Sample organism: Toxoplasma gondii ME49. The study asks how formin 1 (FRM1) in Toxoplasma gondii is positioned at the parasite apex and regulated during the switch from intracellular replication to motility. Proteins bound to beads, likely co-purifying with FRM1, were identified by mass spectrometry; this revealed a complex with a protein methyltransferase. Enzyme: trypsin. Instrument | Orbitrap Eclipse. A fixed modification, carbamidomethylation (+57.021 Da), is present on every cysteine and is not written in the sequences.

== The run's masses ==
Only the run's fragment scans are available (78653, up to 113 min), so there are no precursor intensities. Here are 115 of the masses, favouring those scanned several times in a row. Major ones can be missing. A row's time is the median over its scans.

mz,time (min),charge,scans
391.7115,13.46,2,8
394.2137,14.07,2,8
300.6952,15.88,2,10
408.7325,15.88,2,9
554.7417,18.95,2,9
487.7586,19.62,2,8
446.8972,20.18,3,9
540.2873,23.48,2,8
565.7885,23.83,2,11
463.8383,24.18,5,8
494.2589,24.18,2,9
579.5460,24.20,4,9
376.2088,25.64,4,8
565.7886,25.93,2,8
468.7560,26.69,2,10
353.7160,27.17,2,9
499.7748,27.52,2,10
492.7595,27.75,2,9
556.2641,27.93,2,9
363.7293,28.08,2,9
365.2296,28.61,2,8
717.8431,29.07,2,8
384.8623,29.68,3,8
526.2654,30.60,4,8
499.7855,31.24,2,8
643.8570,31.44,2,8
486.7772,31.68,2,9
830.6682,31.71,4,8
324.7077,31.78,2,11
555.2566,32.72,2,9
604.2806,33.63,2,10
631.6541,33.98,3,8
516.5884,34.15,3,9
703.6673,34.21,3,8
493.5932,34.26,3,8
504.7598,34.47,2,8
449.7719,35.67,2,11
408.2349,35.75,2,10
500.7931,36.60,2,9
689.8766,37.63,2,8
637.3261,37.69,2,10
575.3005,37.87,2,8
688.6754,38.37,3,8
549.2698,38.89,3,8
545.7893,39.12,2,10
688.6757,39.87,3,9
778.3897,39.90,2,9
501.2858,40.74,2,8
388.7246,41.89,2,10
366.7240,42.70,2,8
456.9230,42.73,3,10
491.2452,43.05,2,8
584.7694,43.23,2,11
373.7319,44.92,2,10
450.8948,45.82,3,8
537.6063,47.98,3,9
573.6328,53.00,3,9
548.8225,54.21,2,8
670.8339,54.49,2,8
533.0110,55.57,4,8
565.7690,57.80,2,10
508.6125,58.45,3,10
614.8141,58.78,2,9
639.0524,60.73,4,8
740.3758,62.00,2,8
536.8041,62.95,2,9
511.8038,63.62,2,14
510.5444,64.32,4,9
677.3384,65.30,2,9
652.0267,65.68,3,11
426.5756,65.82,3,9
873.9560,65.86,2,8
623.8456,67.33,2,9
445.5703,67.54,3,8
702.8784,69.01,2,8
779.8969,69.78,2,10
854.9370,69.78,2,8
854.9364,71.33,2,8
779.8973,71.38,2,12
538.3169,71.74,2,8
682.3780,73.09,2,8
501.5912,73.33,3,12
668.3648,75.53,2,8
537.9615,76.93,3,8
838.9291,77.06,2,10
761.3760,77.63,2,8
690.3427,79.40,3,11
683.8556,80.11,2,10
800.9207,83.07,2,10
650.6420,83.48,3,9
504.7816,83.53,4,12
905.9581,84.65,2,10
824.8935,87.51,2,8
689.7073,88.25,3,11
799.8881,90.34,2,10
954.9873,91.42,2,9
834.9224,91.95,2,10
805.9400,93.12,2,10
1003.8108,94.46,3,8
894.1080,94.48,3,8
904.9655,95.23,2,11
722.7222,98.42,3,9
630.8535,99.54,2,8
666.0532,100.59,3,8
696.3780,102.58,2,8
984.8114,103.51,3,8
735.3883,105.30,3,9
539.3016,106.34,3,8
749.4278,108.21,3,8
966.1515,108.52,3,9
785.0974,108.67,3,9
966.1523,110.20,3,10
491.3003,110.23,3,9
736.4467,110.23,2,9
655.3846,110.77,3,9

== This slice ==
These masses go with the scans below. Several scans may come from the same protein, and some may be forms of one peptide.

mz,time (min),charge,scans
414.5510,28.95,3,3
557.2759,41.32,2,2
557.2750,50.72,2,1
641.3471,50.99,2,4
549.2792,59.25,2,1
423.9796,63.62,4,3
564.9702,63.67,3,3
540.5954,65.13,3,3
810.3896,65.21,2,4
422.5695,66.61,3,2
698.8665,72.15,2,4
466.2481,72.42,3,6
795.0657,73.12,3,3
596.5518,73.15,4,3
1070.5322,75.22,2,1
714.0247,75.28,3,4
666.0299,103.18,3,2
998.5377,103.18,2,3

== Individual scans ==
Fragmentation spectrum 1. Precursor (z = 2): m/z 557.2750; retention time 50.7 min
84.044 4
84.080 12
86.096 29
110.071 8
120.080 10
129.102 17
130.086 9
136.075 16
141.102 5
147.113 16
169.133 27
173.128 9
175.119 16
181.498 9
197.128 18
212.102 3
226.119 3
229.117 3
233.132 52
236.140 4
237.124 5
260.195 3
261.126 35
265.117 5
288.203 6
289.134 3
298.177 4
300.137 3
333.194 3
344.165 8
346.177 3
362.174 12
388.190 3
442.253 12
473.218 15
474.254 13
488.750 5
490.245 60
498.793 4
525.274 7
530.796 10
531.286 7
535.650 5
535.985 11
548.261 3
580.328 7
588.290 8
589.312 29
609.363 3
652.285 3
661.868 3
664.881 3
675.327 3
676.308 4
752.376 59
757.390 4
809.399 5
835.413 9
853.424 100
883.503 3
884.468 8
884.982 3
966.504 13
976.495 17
Top candidate: M[+15.9949]LTYVPSMR
Posterior probability: 0.99
Competing matches: -
Fragment assignments: y1 = 175.119, y4 = 490.245, y5 = 589.312, y6 = 752.376, y7 = 853.424, y8 = 966.504, b2 = 261.126, b3 = 362.174, y2-17 = 289.134, y4-17 = 473.218, y7-18 = 835.413, b2-64 = 197.128, b3-64 = 298.177, b3-18 = 344.165, a2 = 233.132, precursor-64(2+) = 525.274, internal TY-28 = 237.124, internal TY = 265.117, immonium L/I = 86.096, immonium Y = 136.075

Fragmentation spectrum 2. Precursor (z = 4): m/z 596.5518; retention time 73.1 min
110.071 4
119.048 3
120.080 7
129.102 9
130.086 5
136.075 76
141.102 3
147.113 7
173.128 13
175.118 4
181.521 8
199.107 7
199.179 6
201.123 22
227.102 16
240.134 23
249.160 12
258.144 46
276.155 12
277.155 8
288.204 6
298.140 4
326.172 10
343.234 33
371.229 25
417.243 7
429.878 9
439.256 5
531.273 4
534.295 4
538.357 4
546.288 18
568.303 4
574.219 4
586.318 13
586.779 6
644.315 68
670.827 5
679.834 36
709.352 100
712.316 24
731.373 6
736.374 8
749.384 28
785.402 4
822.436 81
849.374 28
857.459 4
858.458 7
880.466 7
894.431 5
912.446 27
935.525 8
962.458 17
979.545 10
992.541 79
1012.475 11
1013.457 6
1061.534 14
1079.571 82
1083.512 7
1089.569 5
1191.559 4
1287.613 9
Top candidate: DKIGTAYYIAPEVLHGTYDEK
Posterior probability: 0.99
Competing matches: -
Fragment assignments: y1 = 147.113, y2 = 276.155, y6 = 712.316, y7 = 849.374, y8 = 962.458, y9 = 1061.534, y9(2+) = 531.273, y11 = 1287.613, y11(2+) = 644.315, y11(3+) = 429.878, y12(2+) = 679.834, y13(2+) = 736.374, b5(2+) = 258.144, b6 = 586.318, b7 = 749.384, b8 = 912.446, y1-18 = 129.102, y1-17 = 130.086, y10-18(2+) = 586.779, y12-18(2+) = 670.827, b2-17 = 227.102, b4-17(2+) = 199.107, b6-18 = 568.303, b7-18 = 731.373, b8-18 = 894.431, internal YI-28 = 249.160, internal YI = 277.155, internal APE = 298.140, internal PEV = 326.172, internal PEVL = 439.256, immonium H = 110.071, immonium Y = 136.075
Apparently also in the isolation window: ISGLIYEEIR (2+, m/z 596.83): y1 = 175.118, b2 = 201.123, y2 = 288.204, b4 = 371.229, y3 = 417.243, y4 = 546.288, y5 = 709.352, y6 = 822.436, y7 = 935.525, y8 = 992.541, y9 = 1079.571

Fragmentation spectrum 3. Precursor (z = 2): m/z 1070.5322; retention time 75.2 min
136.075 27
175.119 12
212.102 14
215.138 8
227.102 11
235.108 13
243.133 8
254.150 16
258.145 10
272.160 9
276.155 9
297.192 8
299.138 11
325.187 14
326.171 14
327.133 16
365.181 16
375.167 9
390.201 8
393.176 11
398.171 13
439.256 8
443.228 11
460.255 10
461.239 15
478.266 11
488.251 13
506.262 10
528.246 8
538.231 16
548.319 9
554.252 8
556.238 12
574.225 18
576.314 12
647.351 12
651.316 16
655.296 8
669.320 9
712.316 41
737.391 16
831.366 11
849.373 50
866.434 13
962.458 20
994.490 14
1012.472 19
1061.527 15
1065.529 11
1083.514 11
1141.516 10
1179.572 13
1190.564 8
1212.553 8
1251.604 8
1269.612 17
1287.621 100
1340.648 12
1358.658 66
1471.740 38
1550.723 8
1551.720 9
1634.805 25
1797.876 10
Against scan 2, the neutral mass is about 243.13 Da lighter. Shared peaks include scan 2's y2, y6, y7, y8, y9 and y11. Shifted by that mass: scan 2's b7 to 506.262 (b5 here), b8 to 669.320 (b6 here).
Top candidate: IGTAYYIAPEVLHGTYDEK
Posterior probability: 0.99
Competing matches: -
Fragment assignments: y2 = 276.155, y5 = 655.296, y6 = 712.316, y7 = 849.373, y8 = 962.458, y9 = 1061.527, y10 = 1190.564, y11 = 1287.621, y12 = 1358.658, y13 = 1471.740, y14 = 1634.805, y15 = 1797.876, b3 = 272.160, b5 = 506.262, b6 = 669.320, y2-18 = 258.145, y7-18 = 831.366, y11-18 = 1269.612, y12-18 = 1340.648, b3-18 = 254.150, b4-18 = 325.187, b5-18 = 488.251, b6-18 = 651.316, b16-18(2+) = 866.434, a5 = 478.266, internal PE = 227.102, internal AY = 235.108, internal YY-28 = 299.138, internal PEV = 326.171, internal YY = 327.133, internal GTAY = 393.176, internal AYY = 398.171, internal PEVL = 439.256, internal PEVLH = 576.314, immonium Y = 136.075

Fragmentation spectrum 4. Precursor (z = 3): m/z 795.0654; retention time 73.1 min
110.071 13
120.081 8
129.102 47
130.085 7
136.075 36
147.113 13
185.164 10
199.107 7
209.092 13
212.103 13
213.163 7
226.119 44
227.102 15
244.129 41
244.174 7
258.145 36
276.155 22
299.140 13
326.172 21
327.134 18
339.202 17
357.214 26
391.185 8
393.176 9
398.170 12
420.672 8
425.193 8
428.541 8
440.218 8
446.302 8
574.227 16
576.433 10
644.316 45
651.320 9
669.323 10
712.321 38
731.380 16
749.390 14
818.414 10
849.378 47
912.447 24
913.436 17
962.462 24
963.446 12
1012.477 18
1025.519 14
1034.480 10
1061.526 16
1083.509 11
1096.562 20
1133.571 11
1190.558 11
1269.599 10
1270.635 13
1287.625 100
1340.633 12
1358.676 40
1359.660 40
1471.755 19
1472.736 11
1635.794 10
Same neutral mass as scan 2, at another charge and at about the same time. Shared peaks include that scan's y1, y2, y6, y7, y8, y9, y11 and y11(2+).
Top candidate: DKIGTAYYIAPEVLHGTYDEK
Posterior probability: 0.99
Competing matches: -
Fragment assignments: y1 = 147.113, y2 = 276.155, y3 = 391.185, y6 = 712.321, y7 = 849.378, y7(2+) = 425.193, y8 = 962.462, y9 = 1061.526, y10 = 1190.558, y11 = 1287.625, y11(2+) = 644.316, y12 = 1358.676, y13 = 1471.755, b2 = 244.129, b3 = 357.214, b5(2+) = 258.145, b7 = 749.390, b8 = 912.447, b9 = 1025.519, b10 = 1096.562, y1-18 = 129.102, y1-17 = 130.085, y11-18 = 1269.599, y12-18 = 1340.633, b2-18 = 226.119, b2-17 = 227.102, b3-18 = 339.202, b4-17(2+) = 199.107, b7-18 = 731.380, internal VL-28 = 185.164, internal VL = 213.163, internal YY-28 = 299.140, internal PEV = 326.172, internal YY = 327.134, internal GTAY = 393.176, internal AYY = 398.170, internal YYI = 440.218, immonium H = 110.071, immonium Y = 136.075

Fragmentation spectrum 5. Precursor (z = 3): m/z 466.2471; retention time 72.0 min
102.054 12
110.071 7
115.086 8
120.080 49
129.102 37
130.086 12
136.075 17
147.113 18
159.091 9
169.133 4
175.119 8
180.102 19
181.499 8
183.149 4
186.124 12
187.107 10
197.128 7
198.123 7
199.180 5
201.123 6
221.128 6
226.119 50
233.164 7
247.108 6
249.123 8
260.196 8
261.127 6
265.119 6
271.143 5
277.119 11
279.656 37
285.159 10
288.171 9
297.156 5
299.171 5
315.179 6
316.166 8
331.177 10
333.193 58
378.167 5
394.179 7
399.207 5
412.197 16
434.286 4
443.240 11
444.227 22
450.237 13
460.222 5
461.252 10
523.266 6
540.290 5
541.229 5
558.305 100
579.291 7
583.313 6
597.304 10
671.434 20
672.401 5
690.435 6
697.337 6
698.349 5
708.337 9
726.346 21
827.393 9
Top candidate: GKYTFELPQWK
Posterior probability: 0.99
Competing matches: -
Fragment assignments: y1 = 147.113, y2 = 333.193, y3 = 461.252, y4 = 558.305, y4(2+) = 279.656, b2 = 186.124, b4 = 450.237, b5 = 597.304, b6 = 726.346, y1-18 = 129.102, y1-17 = 130.086, y2-17 = 316.166, y3-18 = 443.240, y3-17 = 444.227, y4-18 = 540.290, y4-17(2+) = 271.143, b3-18 = 331.177, b5-18 = 579.291, b6-18 = 708.337, a6 = 698.349, internal PQ-28 = 198.123, internal TF-28 = 221.128, internal PQ = 226.119, internal YT-18 = 247.108, internal TF = 249.123, internal YT = 265.119, internal FE = 277.119, internal TFE = 378.167, internal PQW = 412.197, internal YTFE = 541.229, immonium E = 102.054, immonium F = 120.080, immonium Y = 136.075, immonium W = 159.091

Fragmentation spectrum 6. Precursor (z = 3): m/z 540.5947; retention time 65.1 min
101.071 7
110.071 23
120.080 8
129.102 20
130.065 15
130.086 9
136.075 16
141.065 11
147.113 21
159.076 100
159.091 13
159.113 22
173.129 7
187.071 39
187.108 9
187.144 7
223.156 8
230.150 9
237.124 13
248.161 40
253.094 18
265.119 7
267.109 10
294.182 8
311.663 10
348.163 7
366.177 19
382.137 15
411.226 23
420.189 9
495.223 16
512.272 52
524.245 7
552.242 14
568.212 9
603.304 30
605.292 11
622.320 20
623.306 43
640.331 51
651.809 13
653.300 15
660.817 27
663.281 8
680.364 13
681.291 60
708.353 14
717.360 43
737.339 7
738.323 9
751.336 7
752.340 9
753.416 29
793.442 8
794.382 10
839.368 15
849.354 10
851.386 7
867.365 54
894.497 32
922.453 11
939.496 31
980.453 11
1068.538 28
Top candidate: DALDHEWIQTYTK
Posterior probability: 0.99
Competing matches: -
Fragment assignments: y1 = 147.113, y2 = 248.161, y3 = 411.226, y4 = 512.272, y5 = 640.331, y6 = 753.416, y7 = 939.496, y8 = 1068.538, y9(2+) = 603.304, y10(2+) = 660.817, y11(2+) = 717.360, b2 = 187.071, b5 = 552.242, b6 = 681.291, b7 = 867.365, b8 = 980.453, b12(2+) = 737.339, y1-18 = 129.102, y1-17 = 130.086, y2-18 = 230.150, y5-18 = 622.320, y5-17 = 623.306, y5-18(2+) = 311.663, y10-18(2+) = 651.809, y11-18(2+) = 708.353, b6-18 = 663.281, b7-18 = 849.354, a2 = 159.076, a5 = 524.245, a7 = 839.368, internal TY-28 = 237.124, internal DH = 253.094, internal TY = 265.119, internal HE = 267.109, internal LDH = 366.177, internal DHE = 382.137, internal LDHE = 495.223, immonium Q = 101.071, immonium H = 110.071, immonium Y = 136.075, immonium W = 159.091

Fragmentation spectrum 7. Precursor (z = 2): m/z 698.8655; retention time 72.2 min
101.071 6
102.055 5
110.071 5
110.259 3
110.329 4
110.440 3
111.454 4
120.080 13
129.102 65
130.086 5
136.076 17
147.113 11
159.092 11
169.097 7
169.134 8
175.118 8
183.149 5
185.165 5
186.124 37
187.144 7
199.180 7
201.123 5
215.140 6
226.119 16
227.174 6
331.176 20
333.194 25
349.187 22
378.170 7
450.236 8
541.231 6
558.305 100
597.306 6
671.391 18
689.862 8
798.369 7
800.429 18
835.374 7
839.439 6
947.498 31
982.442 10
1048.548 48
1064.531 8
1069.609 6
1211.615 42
The same neutral mass as scan 5, in a different charge state and at about the same time. Shared peaks include that scan's b2, b4, b5, y1, y2 and y4.
Top candidate: GKYTFELPQWK
Posterior probability: 0.99
Competing matches: -
Fragment assignments: y1 = 147.113, y2 = 333.194, y4 = 558.305, y5 = 671.391, y6 = 800.429, y7 = 947.498, y8 = 1048.548, y9 = 1211.615, b2 = 186.124, b3 = 349.187, b4 = 450.236, b5 = 597.306, b7 = 839.439, b9 = 1064.531, y1-18 = 129.102, y1-17 = 130.086, b2-17 = 169.097, b3-18 = 331.176, precursor-18(2+) = 689.862, internal PQ = 226.119, internal TFE = 378.170, internal YTFE = 541.231, immonium Q = 101.071, immonium E = 102.055, immonium F = 120.080, immonium Y = 136.076, immonium W = 159.092

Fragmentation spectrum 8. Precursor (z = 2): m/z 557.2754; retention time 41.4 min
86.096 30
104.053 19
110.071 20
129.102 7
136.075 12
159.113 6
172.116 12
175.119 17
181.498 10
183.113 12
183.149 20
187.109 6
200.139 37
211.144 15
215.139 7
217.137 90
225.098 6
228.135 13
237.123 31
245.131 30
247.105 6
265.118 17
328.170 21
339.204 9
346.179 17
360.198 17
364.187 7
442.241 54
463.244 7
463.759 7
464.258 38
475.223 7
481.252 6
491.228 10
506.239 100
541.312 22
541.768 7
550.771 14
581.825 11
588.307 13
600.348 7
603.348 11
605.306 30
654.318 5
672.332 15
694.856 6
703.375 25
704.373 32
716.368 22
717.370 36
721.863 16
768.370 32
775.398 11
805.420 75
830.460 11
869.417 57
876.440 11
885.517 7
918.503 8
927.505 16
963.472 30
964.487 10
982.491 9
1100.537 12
Top candidate: MLTYVPSM[+15.9949]R
Posterior probability: 0.99
Competing matches: -
Fragment assignments: y1 = 175.119, y4 = 506.239, y5 = 605.306, y6 = 768.370, y7 = 869.417, b2 = 245.131, b3 = 346.179, y4-64 = 442.241, y5-64 = 541.312, y6-64 = 704.373, y7-64 = 805.420, y8-64 = 918.503, y8-18 = 964.487, b3-18 = 328.170, b4-18 = 491.228, a2 = 217.137, internal TYV = 364.187, immonium L/I = 86.096, immonium M = 104.053, immonium Y = 136.075

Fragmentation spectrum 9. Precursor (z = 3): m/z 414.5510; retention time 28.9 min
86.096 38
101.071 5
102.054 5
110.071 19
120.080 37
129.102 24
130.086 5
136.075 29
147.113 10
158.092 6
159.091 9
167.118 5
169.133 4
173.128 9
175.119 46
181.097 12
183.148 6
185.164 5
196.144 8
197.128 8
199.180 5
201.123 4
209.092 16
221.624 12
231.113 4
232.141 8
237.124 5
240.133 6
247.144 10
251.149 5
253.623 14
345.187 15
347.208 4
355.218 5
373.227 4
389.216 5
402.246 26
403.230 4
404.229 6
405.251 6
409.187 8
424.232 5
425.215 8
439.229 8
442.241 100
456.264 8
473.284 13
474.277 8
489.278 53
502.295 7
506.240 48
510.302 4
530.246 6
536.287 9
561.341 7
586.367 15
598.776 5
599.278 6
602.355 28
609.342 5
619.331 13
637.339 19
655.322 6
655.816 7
Against scan 8, this peptide measures about 128.09 Da heavier. The peaks in common include that scan's y1 and y4. Shifted by that mass: that scan's b2 to 373.227 (b3 here), b3 to 474.277 (b4 here).
Top candidate: KMLTYVPSM[+15.9949]R
Posterior probability: 0.99
Competing matches: -
Fragment assignments: y1 = 175.119, y3 = 409.187, y4 = 506.240, y4(2+) = 253.623, b3 = 373.227, b4 = 474.277, b5 = 637.339, y1-17 = 158.092, y3-64 = 345.187, y4-64 = 442.241, y4-64(2+) = 221.624, b3-18 = 355.218, b4-18 = 456.264, b5-18 = 619.331, a5 = 609.342, immonium L/I = 86.096, immonium Y = 136.075

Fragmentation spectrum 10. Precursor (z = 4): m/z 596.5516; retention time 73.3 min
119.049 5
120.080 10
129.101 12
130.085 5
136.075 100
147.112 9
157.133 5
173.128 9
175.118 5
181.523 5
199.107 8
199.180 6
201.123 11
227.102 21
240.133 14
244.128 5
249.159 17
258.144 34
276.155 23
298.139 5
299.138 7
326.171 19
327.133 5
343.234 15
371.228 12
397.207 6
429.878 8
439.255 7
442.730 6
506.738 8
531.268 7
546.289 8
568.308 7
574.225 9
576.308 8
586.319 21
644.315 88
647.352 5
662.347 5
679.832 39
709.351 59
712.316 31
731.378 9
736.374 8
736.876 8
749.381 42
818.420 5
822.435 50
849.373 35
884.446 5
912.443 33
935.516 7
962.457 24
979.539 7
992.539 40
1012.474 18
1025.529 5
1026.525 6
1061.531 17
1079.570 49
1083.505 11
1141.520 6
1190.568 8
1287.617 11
The same precursor as scan 2 and at about the same time. Shared peaks include that scan's y8, y9, y9(2+), y11, y11(2+), y11(3+), y12(2+) and y13(2+).
Top candidate: DKIGTAYYIAPEVLHGTYDEK
Posterior probability: 0.99
Competing matches: -
Fragment assignments: y1 = 147.112, y2 = 276.155, y6 = 712.316, y7 = 849.373, y8 = 962.457, y9 = 1061.531, y9(2+) = 531.268, y10 = 1190.568, y11 = 1287.617, y11(2+) = 644.315, y11(3+) = 429.878, y12(2+) = 679.832, y13(2+) = 736.374, b2 = 244.128, b5(2+) = 258.144, b6 = 586.319, b7 = 749.381, b8 = 912.443, b9 = 1025.529, y1-18 = 129.101, y1-17 = 130.085, b2-17 = 227.102, b4-17 = 397.207, b4-17(2+) = 199.107, b6-18 = 568.308, a8 = 884.446, internal APE = 298.139, internal YY-28 = 299.138, internal PEV = 326.171, internal YY = 327.133, internal PEVL = 439.255, immonium Y = 136.075, y13(2+) M+1 = 736.876, b9 M+1 = 1026.525
Apparently also in the isolation window: ISGLIYEEIR (2+, m/z 596.83): y1 = 175.118, b2 = 201.123, b4 = 371.228, y4 = 546.289, y5 = 709.351, y6 = 822.435, y7 = 935.516, y8 = 992.539, y9 = 1079.570

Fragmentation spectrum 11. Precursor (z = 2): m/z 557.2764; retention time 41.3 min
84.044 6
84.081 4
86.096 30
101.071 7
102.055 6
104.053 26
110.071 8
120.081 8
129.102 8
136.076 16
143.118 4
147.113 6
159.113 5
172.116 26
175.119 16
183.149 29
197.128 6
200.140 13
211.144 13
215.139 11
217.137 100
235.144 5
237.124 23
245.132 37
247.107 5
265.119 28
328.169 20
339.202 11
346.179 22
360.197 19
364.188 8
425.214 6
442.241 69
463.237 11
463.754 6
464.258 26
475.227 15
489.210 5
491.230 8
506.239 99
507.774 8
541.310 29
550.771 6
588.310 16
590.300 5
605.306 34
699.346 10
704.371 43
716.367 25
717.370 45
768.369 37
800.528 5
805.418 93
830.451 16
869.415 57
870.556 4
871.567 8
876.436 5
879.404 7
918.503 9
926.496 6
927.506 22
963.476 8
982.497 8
The same precursor as scan 8 and at about the same time. Recurring here: scan 8's b2, b3, y1, y4, y5, y6 and y7.
Top candidate: MLTYVPSM[+15.9949]R
Posterior probability: 0.99
Competing matches: -
Fragment assignments: y1 = 175.119, y4 = 506.239, y5 = 605.306, y6 = 768.369, y7 = 869.415, y8 = 982.497, b2 = 245.132, b3 = 346.179, y4-64 = 442.241, y4-17 = 489.210, y5-64 = 541.310, y6-64 = 704.371, y7-64 = 805.418, y8-64 = 918.503, b3-18 = 328.169, b4-18 = 491.230, b5-18 = 590.300, a2 = 217.137, internal VP = 197.128, internal LT = 215.139, internal TY-28 = 237.124, internal TY-18 = 247.107, internal TY = 265.119, internal TYV = 364.188, immonium L/I = 86.096, immonium M = 104.053, immonium Y = 136.076

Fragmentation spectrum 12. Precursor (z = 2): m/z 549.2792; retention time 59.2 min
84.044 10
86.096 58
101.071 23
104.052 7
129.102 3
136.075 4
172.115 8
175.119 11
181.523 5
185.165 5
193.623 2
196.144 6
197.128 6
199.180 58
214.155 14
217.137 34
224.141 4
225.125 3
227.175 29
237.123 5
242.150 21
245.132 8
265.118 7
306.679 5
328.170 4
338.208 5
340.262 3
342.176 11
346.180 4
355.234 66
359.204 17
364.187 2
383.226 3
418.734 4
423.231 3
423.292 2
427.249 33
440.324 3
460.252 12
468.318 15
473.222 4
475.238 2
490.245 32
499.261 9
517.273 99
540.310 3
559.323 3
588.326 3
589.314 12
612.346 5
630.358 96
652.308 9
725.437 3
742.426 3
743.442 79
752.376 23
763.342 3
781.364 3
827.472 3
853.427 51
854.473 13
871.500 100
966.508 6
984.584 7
Against scan 1, this peptide measures about 15.99 Da lighter. Shared peaks include scan 1's y1, y4, y5, y6, y7 and y8. Shifted by that mass: scan 1's b2 to 245.132, b3 to 346.180.
Top candidate: MLTYVPSMR
Posterior probability: 0.99
Competing matches: -
Fragment assignments: y1 = 175.119, y4 = 490.245, y5 = 589.314, y6 = 752.376, y7 = 853.427, y8 = 966.508, b2 = 245.132, b3 = 346.180, y4-17 = 473.222, b3-18 = 328.170, a2 = 217.137, internal TYV = 364.187, immonium L/I = 86.096, immonium M = 104.052, immonium Y = 136.075
Apparently also in the isolation window: IIQILGTPSR (2+, m/z 549.34): b2 = 227.175, b3 = 355.234, y3 = 359.204, y4 = 460.252, b4 = 468.318, y5 = 517.273, y6 = 630.358, y7 = 743.442, y8 = 871.500, y9 = 984.584

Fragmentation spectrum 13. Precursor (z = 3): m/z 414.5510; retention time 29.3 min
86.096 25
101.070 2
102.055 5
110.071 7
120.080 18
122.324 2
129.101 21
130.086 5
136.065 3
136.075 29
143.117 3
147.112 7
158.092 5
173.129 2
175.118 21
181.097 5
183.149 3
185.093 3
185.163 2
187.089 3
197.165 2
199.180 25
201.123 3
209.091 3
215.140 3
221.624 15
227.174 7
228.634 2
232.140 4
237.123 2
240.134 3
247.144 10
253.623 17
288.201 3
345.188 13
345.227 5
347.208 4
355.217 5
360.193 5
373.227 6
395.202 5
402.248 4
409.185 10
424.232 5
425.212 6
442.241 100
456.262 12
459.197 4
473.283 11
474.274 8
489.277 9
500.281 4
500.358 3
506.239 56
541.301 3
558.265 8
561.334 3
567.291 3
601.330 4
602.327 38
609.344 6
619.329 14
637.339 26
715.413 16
The same precursor as scan 9 and at about the same time. Shared peaks include that scan's b3, b4, b5, y1, y3, y4 and y4(2+).
Top candidate: KMLTYVPSM[+15.9949]R
Posterior probability: 0.99
Competing matches: -
Fragment assignments: y1 = 175.118, y3 = 409.185, y4 = 506.239, y4(2+) = 253.623, b3 = 373.227, b4 = 474.274, b5 = 637.339, y1-17 = 158.092, y3-64 = 345.188, y4-64 = 442.241, y4-64(2+) = 221.624, b3-18 = 355.217, b4-18 = 456.262, b4-18(2+) = 228.634, b5-18 = 619.329, b6-17(2+) = 360.193, a5 = 609.344, immonium L/I = 86.096, immonium Y = 136.075

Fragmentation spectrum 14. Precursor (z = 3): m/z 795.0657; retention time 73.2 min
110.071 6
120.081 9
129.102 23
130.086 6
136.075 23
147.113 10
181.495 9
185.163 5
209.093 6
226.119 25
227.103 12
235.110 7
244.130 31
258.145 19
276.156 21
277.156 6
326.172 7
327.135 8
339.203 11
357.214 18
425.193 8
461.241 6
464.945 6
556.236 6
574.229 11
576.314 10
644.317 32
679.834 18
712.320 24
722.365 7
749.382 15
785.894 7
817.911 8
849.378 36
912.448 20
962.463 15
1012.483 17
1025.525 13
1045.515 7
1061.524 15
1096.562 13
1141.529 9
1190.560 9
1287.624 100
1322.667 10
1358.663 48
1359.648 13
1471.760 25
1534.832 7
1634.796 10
Same precursor as scan 4 and at about the same time. Recurring here: scan 4's y7(2+), y8, y9, y10, y11, y11(2+), y12 and y13.
Top candidate: DKIGTAYYIAPEVLHGTYDEK
Posterior probability: 0.99
Competing matches: -
Fragment assignments: y1 = 147.113, y2 = 276.156, y6 = 712.320, y7 = 849.378, y7(2+) = 425.193, y8 = 962.463, y9 = 1061.524, y10 = 1190.560, y11 = 1287.624, y11(2+) = 644.317, y12 = 1358.663, y12(2+) = 679.834, y13 = 1471.760, y14 = 1634.796, y14(2+) = 817.911, b2 = 244.130, b3 = 357.214, b5(2+) = 258.145, b7 = 749.382, b8 = 912.448, b9 = 1025.525, b10 = 1096.562, b12 = 1322.667, b14 = 1534.832, y1-18 = 129.102, y1-17 = 130.086, b2-18 = 226.119, b2-17 = 227.103, b3-18 = 339.203, b19-18(2+) = 1045.515, internal AY = 235.110, internal YI = 277.156, internal PEV = 326.172, internal YY = 327.135, internal PEVLH = 576.314, immonium H = 110.071, immonium Y = 136.075

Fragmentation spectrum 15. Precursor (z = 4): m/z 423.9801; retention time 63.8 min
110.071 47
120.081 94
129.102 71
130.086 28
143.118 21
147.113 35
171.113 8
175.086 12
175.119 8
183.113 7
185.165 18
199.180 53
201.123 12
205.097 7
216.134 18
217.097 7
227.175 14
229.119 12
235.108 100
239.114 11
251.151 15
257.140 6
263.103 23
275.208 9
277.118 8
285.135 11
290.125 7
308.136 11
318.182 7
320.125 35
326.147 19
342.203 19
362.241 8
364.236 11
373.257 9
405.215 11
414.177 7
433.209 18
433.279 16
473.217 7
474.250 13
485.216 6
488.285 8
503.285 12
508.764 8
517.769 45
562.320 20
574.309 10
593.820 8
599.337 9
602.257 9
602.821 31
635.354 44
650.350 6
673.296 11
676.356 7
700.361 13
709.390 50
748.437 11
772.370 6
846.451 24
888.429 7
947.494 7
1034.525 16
Top candidate: IIDFGLSTHFEASKK
Posterior probability: 0.99
Competing matches: -
Fragment assignments: y1 = 147.113, y2 = 275.208, y3 = 362.241, y4 = 433.279, y5 = 562.320, y6 = 709.390, y7 = 846.451, y8 = 947.494, y8(2+) = 474.250, y9 = 1034.525, y9(2+) = 517.769, y10(2+) = 574.309, y11(2+) = 602.821, y12(2+) = 676.356, b2 = 227.175, b3 = 342.203, y1-18 = 129.102, y1-17 = 130.086, y9-18(2+) = 508.764, y11-18(2+) = 593.820, a2 = 199.180, internal GL-28 = 143.118, internal GL = 171.113, internal LS-18 = 183.113, internal LS = 201.123, internal FG = 205.097, internal SK = 216.134, internal ID = 229.119, internal DF-28 = 235.108, internal TH = 239.114, internal HF-28 = 257.140, internal DF = 263.103, internal FE = 277.118, internal HF = 285.135, internal STH-18 = 308.136, internal FGL = 318.182, internal DFG = 320.125, internal STH = 326.147, internal FGLS = 405.215, internal HFE = 414.177, internal IDFG = 433.209, internal STHF = 473.217, internal HFEA = 485.216, immonium H = 110.071, immonium F = 120.081

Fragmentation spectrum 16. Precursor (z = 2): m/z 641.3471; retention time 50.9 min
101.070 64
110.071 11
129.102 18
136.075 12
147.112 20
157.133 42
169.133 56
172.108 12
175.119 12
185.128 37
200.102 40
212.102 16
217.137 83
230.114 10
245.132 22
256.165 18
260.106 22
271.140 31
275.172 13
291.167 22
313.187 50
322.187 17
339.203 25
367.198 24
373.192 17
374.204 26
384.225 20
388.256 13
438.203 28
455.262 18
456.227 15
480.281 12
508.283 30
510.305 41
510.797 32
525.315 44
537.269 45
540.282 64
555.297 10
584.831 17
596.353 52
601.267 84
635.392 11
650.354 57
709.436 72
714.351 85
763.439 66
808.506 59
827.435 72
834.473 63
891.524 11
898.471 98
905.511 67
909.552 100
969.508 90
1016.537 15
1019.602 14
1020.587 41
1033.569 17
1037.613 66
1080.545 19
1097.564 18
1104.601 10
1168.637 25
Top candidate: LAQAALLYM[+15.9949]GSK
Posterior probability: 0.99
Competing matches: -
Fragment assignments: y1 = 147.112, y3 = 291.167, y4 = 438.203, y5 = 601.267, y6 = 714.351, y7 = 827.435, y8 = 898.471, y9 = 969.508, y10 = 1097.564, b2 = 185.128, b3 = 313.187, b4 = 384.225, b5 = 455.262, y1-18 = 129.102, y4-64 = 374.204, y5-64 = 537.269, y6-64 = 650.354, y7-64 = 763.439, y8-64 = 834.473, y9-64 = 905.511, y10-64 = 1033.569, y10-17 = 1080.545, y10-18(2+) = 540.282, y11-64 = 1104.601, b4-17 = 367.198, a2 = 157.133, internal AAL = 256.165, internal AQA = 271.140, immonium Q = 101.070, immonium Y = 136.075
Apparently also in the isolation window: IMQTVLAHLQK (2+, m/z 641.37): b2 = 245.132, y2 = 275.172, b3 = 373.192, y3 = 388.256, y4 = 525.315, y5 = 596.353, y6 = 709.436, y7 = 808.506, y8 = 909.552, y9 = 1037.613

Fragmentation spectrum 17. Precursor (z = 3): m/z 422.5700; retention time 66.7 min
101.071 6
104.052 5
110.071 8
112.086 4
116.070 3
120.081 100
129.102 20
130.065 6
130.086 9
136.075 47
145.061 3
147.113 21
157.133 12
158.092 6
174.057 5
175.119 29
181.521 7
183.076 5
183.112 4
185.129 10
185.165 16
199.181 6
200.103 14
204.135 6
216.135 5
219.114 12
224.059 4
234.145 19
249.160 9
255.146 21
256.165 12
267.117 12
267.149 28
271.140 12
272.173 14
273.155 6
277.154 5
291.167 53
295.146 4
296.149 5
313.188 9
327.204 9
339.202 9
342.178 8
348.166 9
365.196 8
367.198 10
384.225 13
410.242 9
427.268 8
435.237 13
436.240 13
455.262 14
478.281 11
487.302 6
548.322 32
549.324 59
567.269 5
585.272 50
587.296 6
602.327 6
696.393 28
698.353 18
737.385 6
Against scan 16, this peptide measures about 15.99 Da lighter. The peaks in common include that scan's b2, b3, b4, b5, y1 and y3. Shifted by that mass: that scan's y5 to 585.272, y6 to 698.353.
Top candidate: LAQAALLYMGSK
Posterior probability: 0.99
Competing matches: -
Fragment assignments: y1 = 147.113, y2 = 234.145, y3 = 291.167, y5 = 585.272, y6 = 698.353, b2 = 185.129, b3 = 313.188, b4 = 384.225, b5 = 455.262, y1-18 = 129.102, y1-17 = 130.086, y2-18 = 216.135, y3-18 = 273.155, b4-17 = 367.198, a2 = 157.133, a5 = 427.268, internal AAL = 256.165, internal AQA = 271.140, internal AQAA = 342.178, immonium Q = 101.071, immonium M = 104.052, immonium Y = 136.075

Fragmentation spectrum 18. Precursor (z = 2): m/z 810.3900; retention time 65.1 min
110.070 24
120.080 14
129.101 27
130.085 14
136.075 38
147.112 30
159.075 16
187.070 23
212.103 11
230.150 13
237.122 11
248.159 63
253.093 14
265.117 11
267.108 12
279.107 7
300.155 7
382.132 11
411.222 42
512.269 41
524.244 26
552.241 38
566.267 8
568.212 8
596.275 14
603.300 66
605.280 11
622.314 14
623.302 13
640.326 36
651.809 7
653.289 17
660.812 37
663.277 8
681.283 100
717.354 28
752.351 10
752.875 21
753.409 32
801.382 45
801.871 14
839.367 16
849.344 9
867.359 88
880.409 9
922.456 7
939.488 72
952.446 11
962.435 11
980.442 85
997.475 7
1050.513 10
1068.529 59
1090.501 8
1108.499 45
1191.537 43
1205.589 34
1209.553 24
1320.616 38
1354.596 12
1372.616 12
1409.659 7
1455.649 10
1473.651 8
The same neutral mass as scan 6, in a different charge state and at about the same time. Shared peaks include that scan's y4, y5, y6, y7, y8, y9(2+), y10(2+) and y11(2+).
Top candidate: DALDHEWIQTYTK
Posterior probability: 0.99
Competing matches: -
Fragment assignments: y1 = 147.112, y2 = 248.159, y3 = 411.222, y4 = 512.269, y5 = 640.326, y6 = 753.409, y7 = 939.488, y8 = 1068.529, y9 = 1205.589, y9(2+) = 603.300, y10 = 1320.616, y10(2+) = 660.812, y11(2+) = 717.354, y12(2+) = 752.875, b2 = 187.070, b3 = 300.155, b5 = 552.241, b6 = 681.283, b7 = 867.359, b8 = 980.442, b9 = 1108.499, b10 = 1209.553, b10(2+) = 605.280, b11 = 1372.616, b12 = 1473.651, y1-18 = 129.101, y1-17 = 130.085, y2-18 = 230.150, y5-18 = 622.314, y5-17 = 623.302, y7-17 = 922.456, y8-18 = 1050.513, y10-18(2+) = 651.809, b6-18 = 663.277, b7-18 = 849.344, b8-18 = 962.435, b9-18 = 1090.501, b10-18 = 1191.537, b10-18(2+) = 596.275, b11-18 = 1354.596, b12-18 = 1455.649, a2 = 159.075, a5 = 524.244, a6 = 653.289, a7 = 839.367, a8 = 952.446, precursor-18(2+) = 801.382, precursor-17(2+) = 801.871, internal TY-28 = 237.122, internal DH = 253.093, internal TY = 265.117, internal HE = 267.108, internal DHE = 382.132, internal HEWI = 566.267, internal DHEW = 568.212, immonium H = 110.070, immonium Y = 136.075

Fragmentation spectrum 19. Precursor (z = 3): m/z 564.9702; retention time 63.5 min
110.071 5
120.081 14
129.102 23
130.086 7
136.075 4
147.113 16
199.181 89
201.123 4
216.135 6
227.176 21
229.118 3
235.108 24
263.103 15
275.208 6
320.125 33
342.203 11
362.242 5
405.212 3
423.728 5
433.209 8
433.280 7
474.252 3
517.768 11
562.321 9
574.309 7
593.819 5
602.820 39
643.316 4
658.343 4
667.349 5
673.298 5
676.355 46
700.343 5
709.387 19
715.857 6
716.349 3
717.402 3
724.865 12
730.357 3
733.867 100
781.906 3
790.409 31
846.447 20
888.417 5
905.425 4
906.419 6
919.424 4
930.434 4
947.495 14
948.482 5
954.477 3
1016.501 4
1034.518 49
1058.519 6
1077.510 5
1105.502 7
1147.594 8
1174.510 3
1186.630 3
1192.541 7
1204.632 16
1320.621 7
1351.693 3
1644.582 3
The same neutral mass as scan 15, at another charge and at about the same time. Shared peaks include that scan's y7, y8, y8(2+), y9, y9(2+), y10(2+), y11(2+) and y12(2+).
Top candidate: IIDFGLSTHFEASKK
Posterior probability: 0.99
Competing matches: -
Fragment assignments: y1 = 147.113, y2 = 275.208, y3 = 362.242, y4 = 433.280, y5 = 562.321, y6 = 709.387, y7 = 846.447, y7(2+) = 423.728, y8 = 947.495, y8(2+) = 474.252, y9 = 1034.518, y9(2+) = 517.768, y10(2+) = 574.309, y11 = 1204.632, y11(2+) = 602.820, y12 = 1351.693, y12(2+) = 676.355, y13(2+) = 733.867, y14(2+) = 790.409, b2 = 227.176, b3 = 342.203, y1-18 = 129.102, y1-17 = 130.086, y11-18 = 1186.630, y11-18(2+) = 593.819, y12-18(2+) = 667.349, y13-18(2+) = 724.865, a2 = 199.181, internal LS = 201.123, internal SK = 216.135, internal ID = 229.118, internal DF-28 = 235.108, internal DF = 263.103, internal DFG = 320.125, internal FGLS = 405.212, internal IDFG = 433.209, immonium H = 110.071, immonium F = 120.081

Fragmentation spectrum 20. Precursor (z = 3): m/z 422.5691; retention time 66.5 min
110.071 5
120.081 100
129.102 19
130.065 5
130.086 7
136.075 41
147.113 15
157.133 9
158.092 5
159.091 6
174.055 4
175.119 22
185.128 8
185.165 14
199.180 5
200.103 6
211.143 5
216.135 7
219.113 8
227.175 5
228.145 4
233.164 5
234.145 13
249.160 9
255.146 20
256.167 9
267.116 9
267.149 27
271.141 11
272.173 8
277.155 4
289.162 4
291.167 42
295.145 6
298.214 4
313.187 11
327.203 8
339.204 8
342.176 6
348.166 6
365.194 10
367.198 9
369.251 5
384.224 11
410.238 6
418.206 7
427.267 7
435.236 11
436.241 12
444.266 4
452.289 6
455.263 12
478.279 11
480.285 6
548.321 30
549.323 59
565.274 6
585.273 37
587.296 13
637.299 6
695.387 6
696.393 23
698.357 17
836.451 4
The same precursor as scan 17 and at about the same time. Shared peaks include scan 17's b3, b4, b5, y1, y2, y3, y5 and y6.
Top candidate: LAQAALLYMGSK
Posterior probability: 0.99
Competing matches: -
Fragment assignments: y1 = 147.113, y2 = 234.145, y3 = 291.167, y5 = 585.273, y6 = 698.357, b2 = 185.128, b3 = 313.187, b4 = 384.224, b5 = 455.263, y1-18 = 129.102, y1-17 = 130.086, y2-18 = 216.135, b4-17 = 367.198, a2 = 157.133, a5 = 427.267, internal AAL = 256.167, internal AQA = 271.141, internal ALL = 298.214, internal AQAA = 342.176, internal AALL = 369.251, immonium Y = 136.075

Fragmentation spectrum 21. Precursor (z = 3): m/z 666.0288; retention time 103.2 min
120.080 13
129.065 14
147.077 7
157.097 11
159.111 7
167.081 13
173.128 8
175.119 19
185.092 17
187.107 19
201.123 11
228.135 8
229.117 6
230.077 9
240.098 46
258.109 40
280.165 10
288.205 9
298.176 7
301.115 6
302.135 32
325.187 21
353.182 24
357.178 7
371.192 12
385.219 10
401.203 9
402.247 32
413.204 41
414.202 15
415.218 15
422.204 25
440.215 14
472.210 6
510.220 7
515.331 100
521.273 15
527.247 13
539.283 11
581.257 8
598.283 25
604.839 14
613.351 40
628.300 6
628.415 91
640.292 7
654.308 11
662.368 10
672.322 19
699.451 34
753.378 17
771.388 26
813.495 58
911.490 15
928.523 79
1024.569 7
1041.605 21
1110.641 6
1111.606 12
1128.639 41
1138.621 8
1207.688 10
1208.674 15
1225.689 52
Top candidate: EQISVDVPSLDNAILNIR
Posterior probability: 0.99
Competing matches: -
Fragment assignments: y1 = 175.119, y2 = 288.205, y3 = 402.247, y4 = 515.331, y5 = 628.415, y6 = 699.451, y7 = 813.495, y8 = 928.523, y9 = 1041.605, y10 = 1128.639, y11 = 1225.689, y11(2+) = 613.351, b2 = 258.109, b3 = 371.192, b6 = 672.322, b7 = 771.388, y3-17 = 385.219, y8-17 = 911.490, y9-17 = 1024.569, y10-17 = 1111.606, y11-18 = 1207.688, y11-17 = 1208.674, y11-17(2+) = 604.839, b2-18 = 240.098, b3-18 = 353.182, b4-18 = 440.215, b5-18 = 539.283, b6-18 = 654.308, b7-18 = 753.378, internal PS-28 = 157.097, internal SV-28 = 159.111, internal PS-18 = 167.081, internal IS-28 = 173.128, internal PS = 185.092, internal SV = 187.107, internal IS = 201.123, internal LN = 228.135, internal LD = 229.117, internal DN = 230.077, internal PSL-18 = 280.165, internal PSL = 298.176, internal DNA = 301.115, internal SVD = 302.135, internal SVDV = 401.203, internal PSLD = 413.204, internal LDNA = 414.202, internal ISVD = 415.218, internal PSLDN = 527.247, internal PSLDNA = 598.283

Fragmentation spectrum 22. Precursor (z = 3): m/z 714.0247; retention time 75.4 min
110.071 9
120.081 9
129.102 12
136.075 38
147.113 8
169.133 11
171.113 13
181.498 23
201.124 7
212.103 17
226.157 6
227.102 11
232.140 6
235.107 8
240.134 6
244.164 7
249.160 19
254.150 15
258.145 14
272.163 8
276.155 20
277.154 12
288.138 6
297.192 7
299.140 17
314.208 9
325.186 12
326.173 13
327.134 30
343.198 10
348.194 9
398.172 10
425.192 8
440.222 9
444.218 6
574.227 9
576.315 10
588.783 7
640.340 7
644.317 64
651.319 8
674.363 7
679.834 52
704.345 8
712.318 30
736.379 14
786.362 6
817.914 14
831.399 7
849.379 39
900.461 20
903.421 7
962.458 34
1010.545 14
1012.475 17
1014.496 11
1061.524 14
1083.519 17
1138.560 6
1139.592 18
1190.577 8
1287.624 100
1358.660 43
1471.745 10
The same neutral mass as scan 3, in a different charge state and at about the same time. The peaks in common include that scan's y6, y7, y8, y9, y10, y11, y12 and y13.
Top candidate: IGTAYYIAPEVLHGTYDEK
Posterior probability: 0.99
Competing matches: -
Fragment assignments: y1 = 147.113, y2 = 276.155, y6 = 712.318, y7 = 849.379, y7(2+) = 425.192, y8 = 962.458, y9 = 1061.524, y10 = 1190.577, y11 = 1287.624, y11(2+) = 644.317, y12 = 1358.660, y12(2+) = 679.834, y13 = 1471.745, y13(2+) = 736.379, y14(2+) = 817.914, b2 = 171.113, b3 = 272.163, b4 = 343.198, y1-18 = 129.102, y2-18 = 258.145, b3-18 = 254.150, b4-18 = 325.186, b6-18 = 651.319, a3 = 244.164, internal PE = 227.102, internal AY = 235.107, internal YI-28 = 249.160, internal YI = 277.154, internal YY-28 = 299.140, internal PEV = 326.173, internal YY = 327.134, internal YIA = 348.194, internal AYY = 398.172, internal YYI = 440.222, internal PEVLH = 576.315, immonium H = 110.071, immonium Y = 136.075

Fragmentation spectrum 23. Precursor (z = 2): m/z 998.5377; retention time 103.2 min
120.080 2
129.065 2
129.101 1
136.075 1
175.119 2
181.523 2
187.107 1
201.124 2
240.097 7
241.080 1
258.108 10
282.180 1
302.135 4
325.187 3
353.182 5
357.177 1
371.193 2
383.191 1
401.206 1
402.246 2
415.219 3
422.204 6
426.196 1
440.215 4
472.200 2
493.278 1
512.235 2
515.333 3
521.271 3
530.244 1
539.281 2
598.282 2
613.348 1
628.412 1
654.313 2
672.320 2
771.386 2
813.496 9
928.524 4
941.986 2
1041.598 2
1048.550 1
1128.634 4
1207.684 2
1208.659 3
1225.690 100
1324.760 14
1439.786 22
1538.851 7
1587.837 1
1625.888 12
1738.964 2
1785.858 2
Same neutral mass as scan 21, in a different charge state and at about the same time. The peaks in common include scan 21's y4, y5, y7, y8, y9, y10, y11 and y11(2+).
Top candidate: EQISVDVPSLDNAILNIR
Posterior probability: 0.99
Competing matches: -
Fragment assignments: y1 = 175.119, y3 = 402.246, y4 = 515.333, y5 = 628.412, y7 = 813.496, y8 = 928.524, y9 = 1041.598, y10 = 1128.634, y11 = 1225.690, y11(2+) = 613.348, y12 = 1324.760, y13 = 1439.786, y14 = 1538.851, y15 = 1625.888, y16 = 1738.964, b2 = 258.108, b3 = 371.193, b6 = 672.320, b7 = 771.386, y11-18 = 1207.684, y11-17 = 1208.659, b2-18 = 240.097, b2-17 = 241.080, b3-18 = 353.182, b4-18 = 440.215, b5-18 = 539.281, b6-18 = 654.313, internal SV = 187.107, internal IS = 201.124, internal SVD = 302.135, internal SVDV = 401.206, internal ISVD = 415.219, internal PSLDNA = 598.282

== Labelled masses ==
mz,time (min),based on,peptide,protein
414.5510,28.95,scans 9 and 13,KMLTYVPSM[+15.9949]R,CDPK1
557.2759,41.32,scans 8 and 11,MLTYVPSM[+15.9949]R,CDPK1
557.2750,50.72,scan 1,M[+15.9949]LTYVPSMR,CDPK1
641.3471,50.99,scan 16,LAQAALLYM[+15.9949]GSK,CDPK1
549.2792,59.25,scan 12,MLTYVPSMR,CDPK1
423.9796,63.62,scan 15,IIDFGLSTHFEASKK,CDPK1
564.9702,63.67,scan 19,IIDFGLSTHFEASKK,CDPK1
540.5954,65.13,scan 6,DALDHEWIQTYTK,CDPK1
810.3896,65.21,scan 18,DALDHEWIQTYTK,CDPK1
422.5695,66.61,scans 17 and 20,LAQAALLYMGSK,CDPK1
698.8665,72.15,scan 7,GKYTFELPQWK,CDPK1
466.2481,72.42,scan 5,GKYTFELPQWK,CDPK1
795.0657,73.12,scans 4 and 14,DKIGTAYYIAPEVLHGTYDEK,CDPK1
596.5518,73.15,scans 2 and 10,DKIGTAYYIAPEVLHGTYDEK,CDPK1
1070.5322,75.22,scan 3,IGTAYYIAPEVLHGTYDEK,CDPK1
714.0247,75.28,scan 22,IGTAYYIAPEVLHGTYDEK,CDPK1
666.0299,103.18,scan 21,EQISVDVPSLDNAILNIR,CDPK1
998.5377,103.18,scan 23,EQISVDVPSLDNAILNIR,CDPK1

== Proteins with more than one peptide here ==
- Scans 1, 2, 3, 4, 5, 6, 7, 8, 9, 10, 11, 12, 13, 14, 15, 16, 17, 18, 19, 20, 21, 22 and 23: 9 peptides of non-specific serine/threonine protein kinase (CDPK1, A0A125YH30). These scans cover residues 193-207, 210-230, 340-350, 362-371, 376-406 and 414-425 of its 582 residues.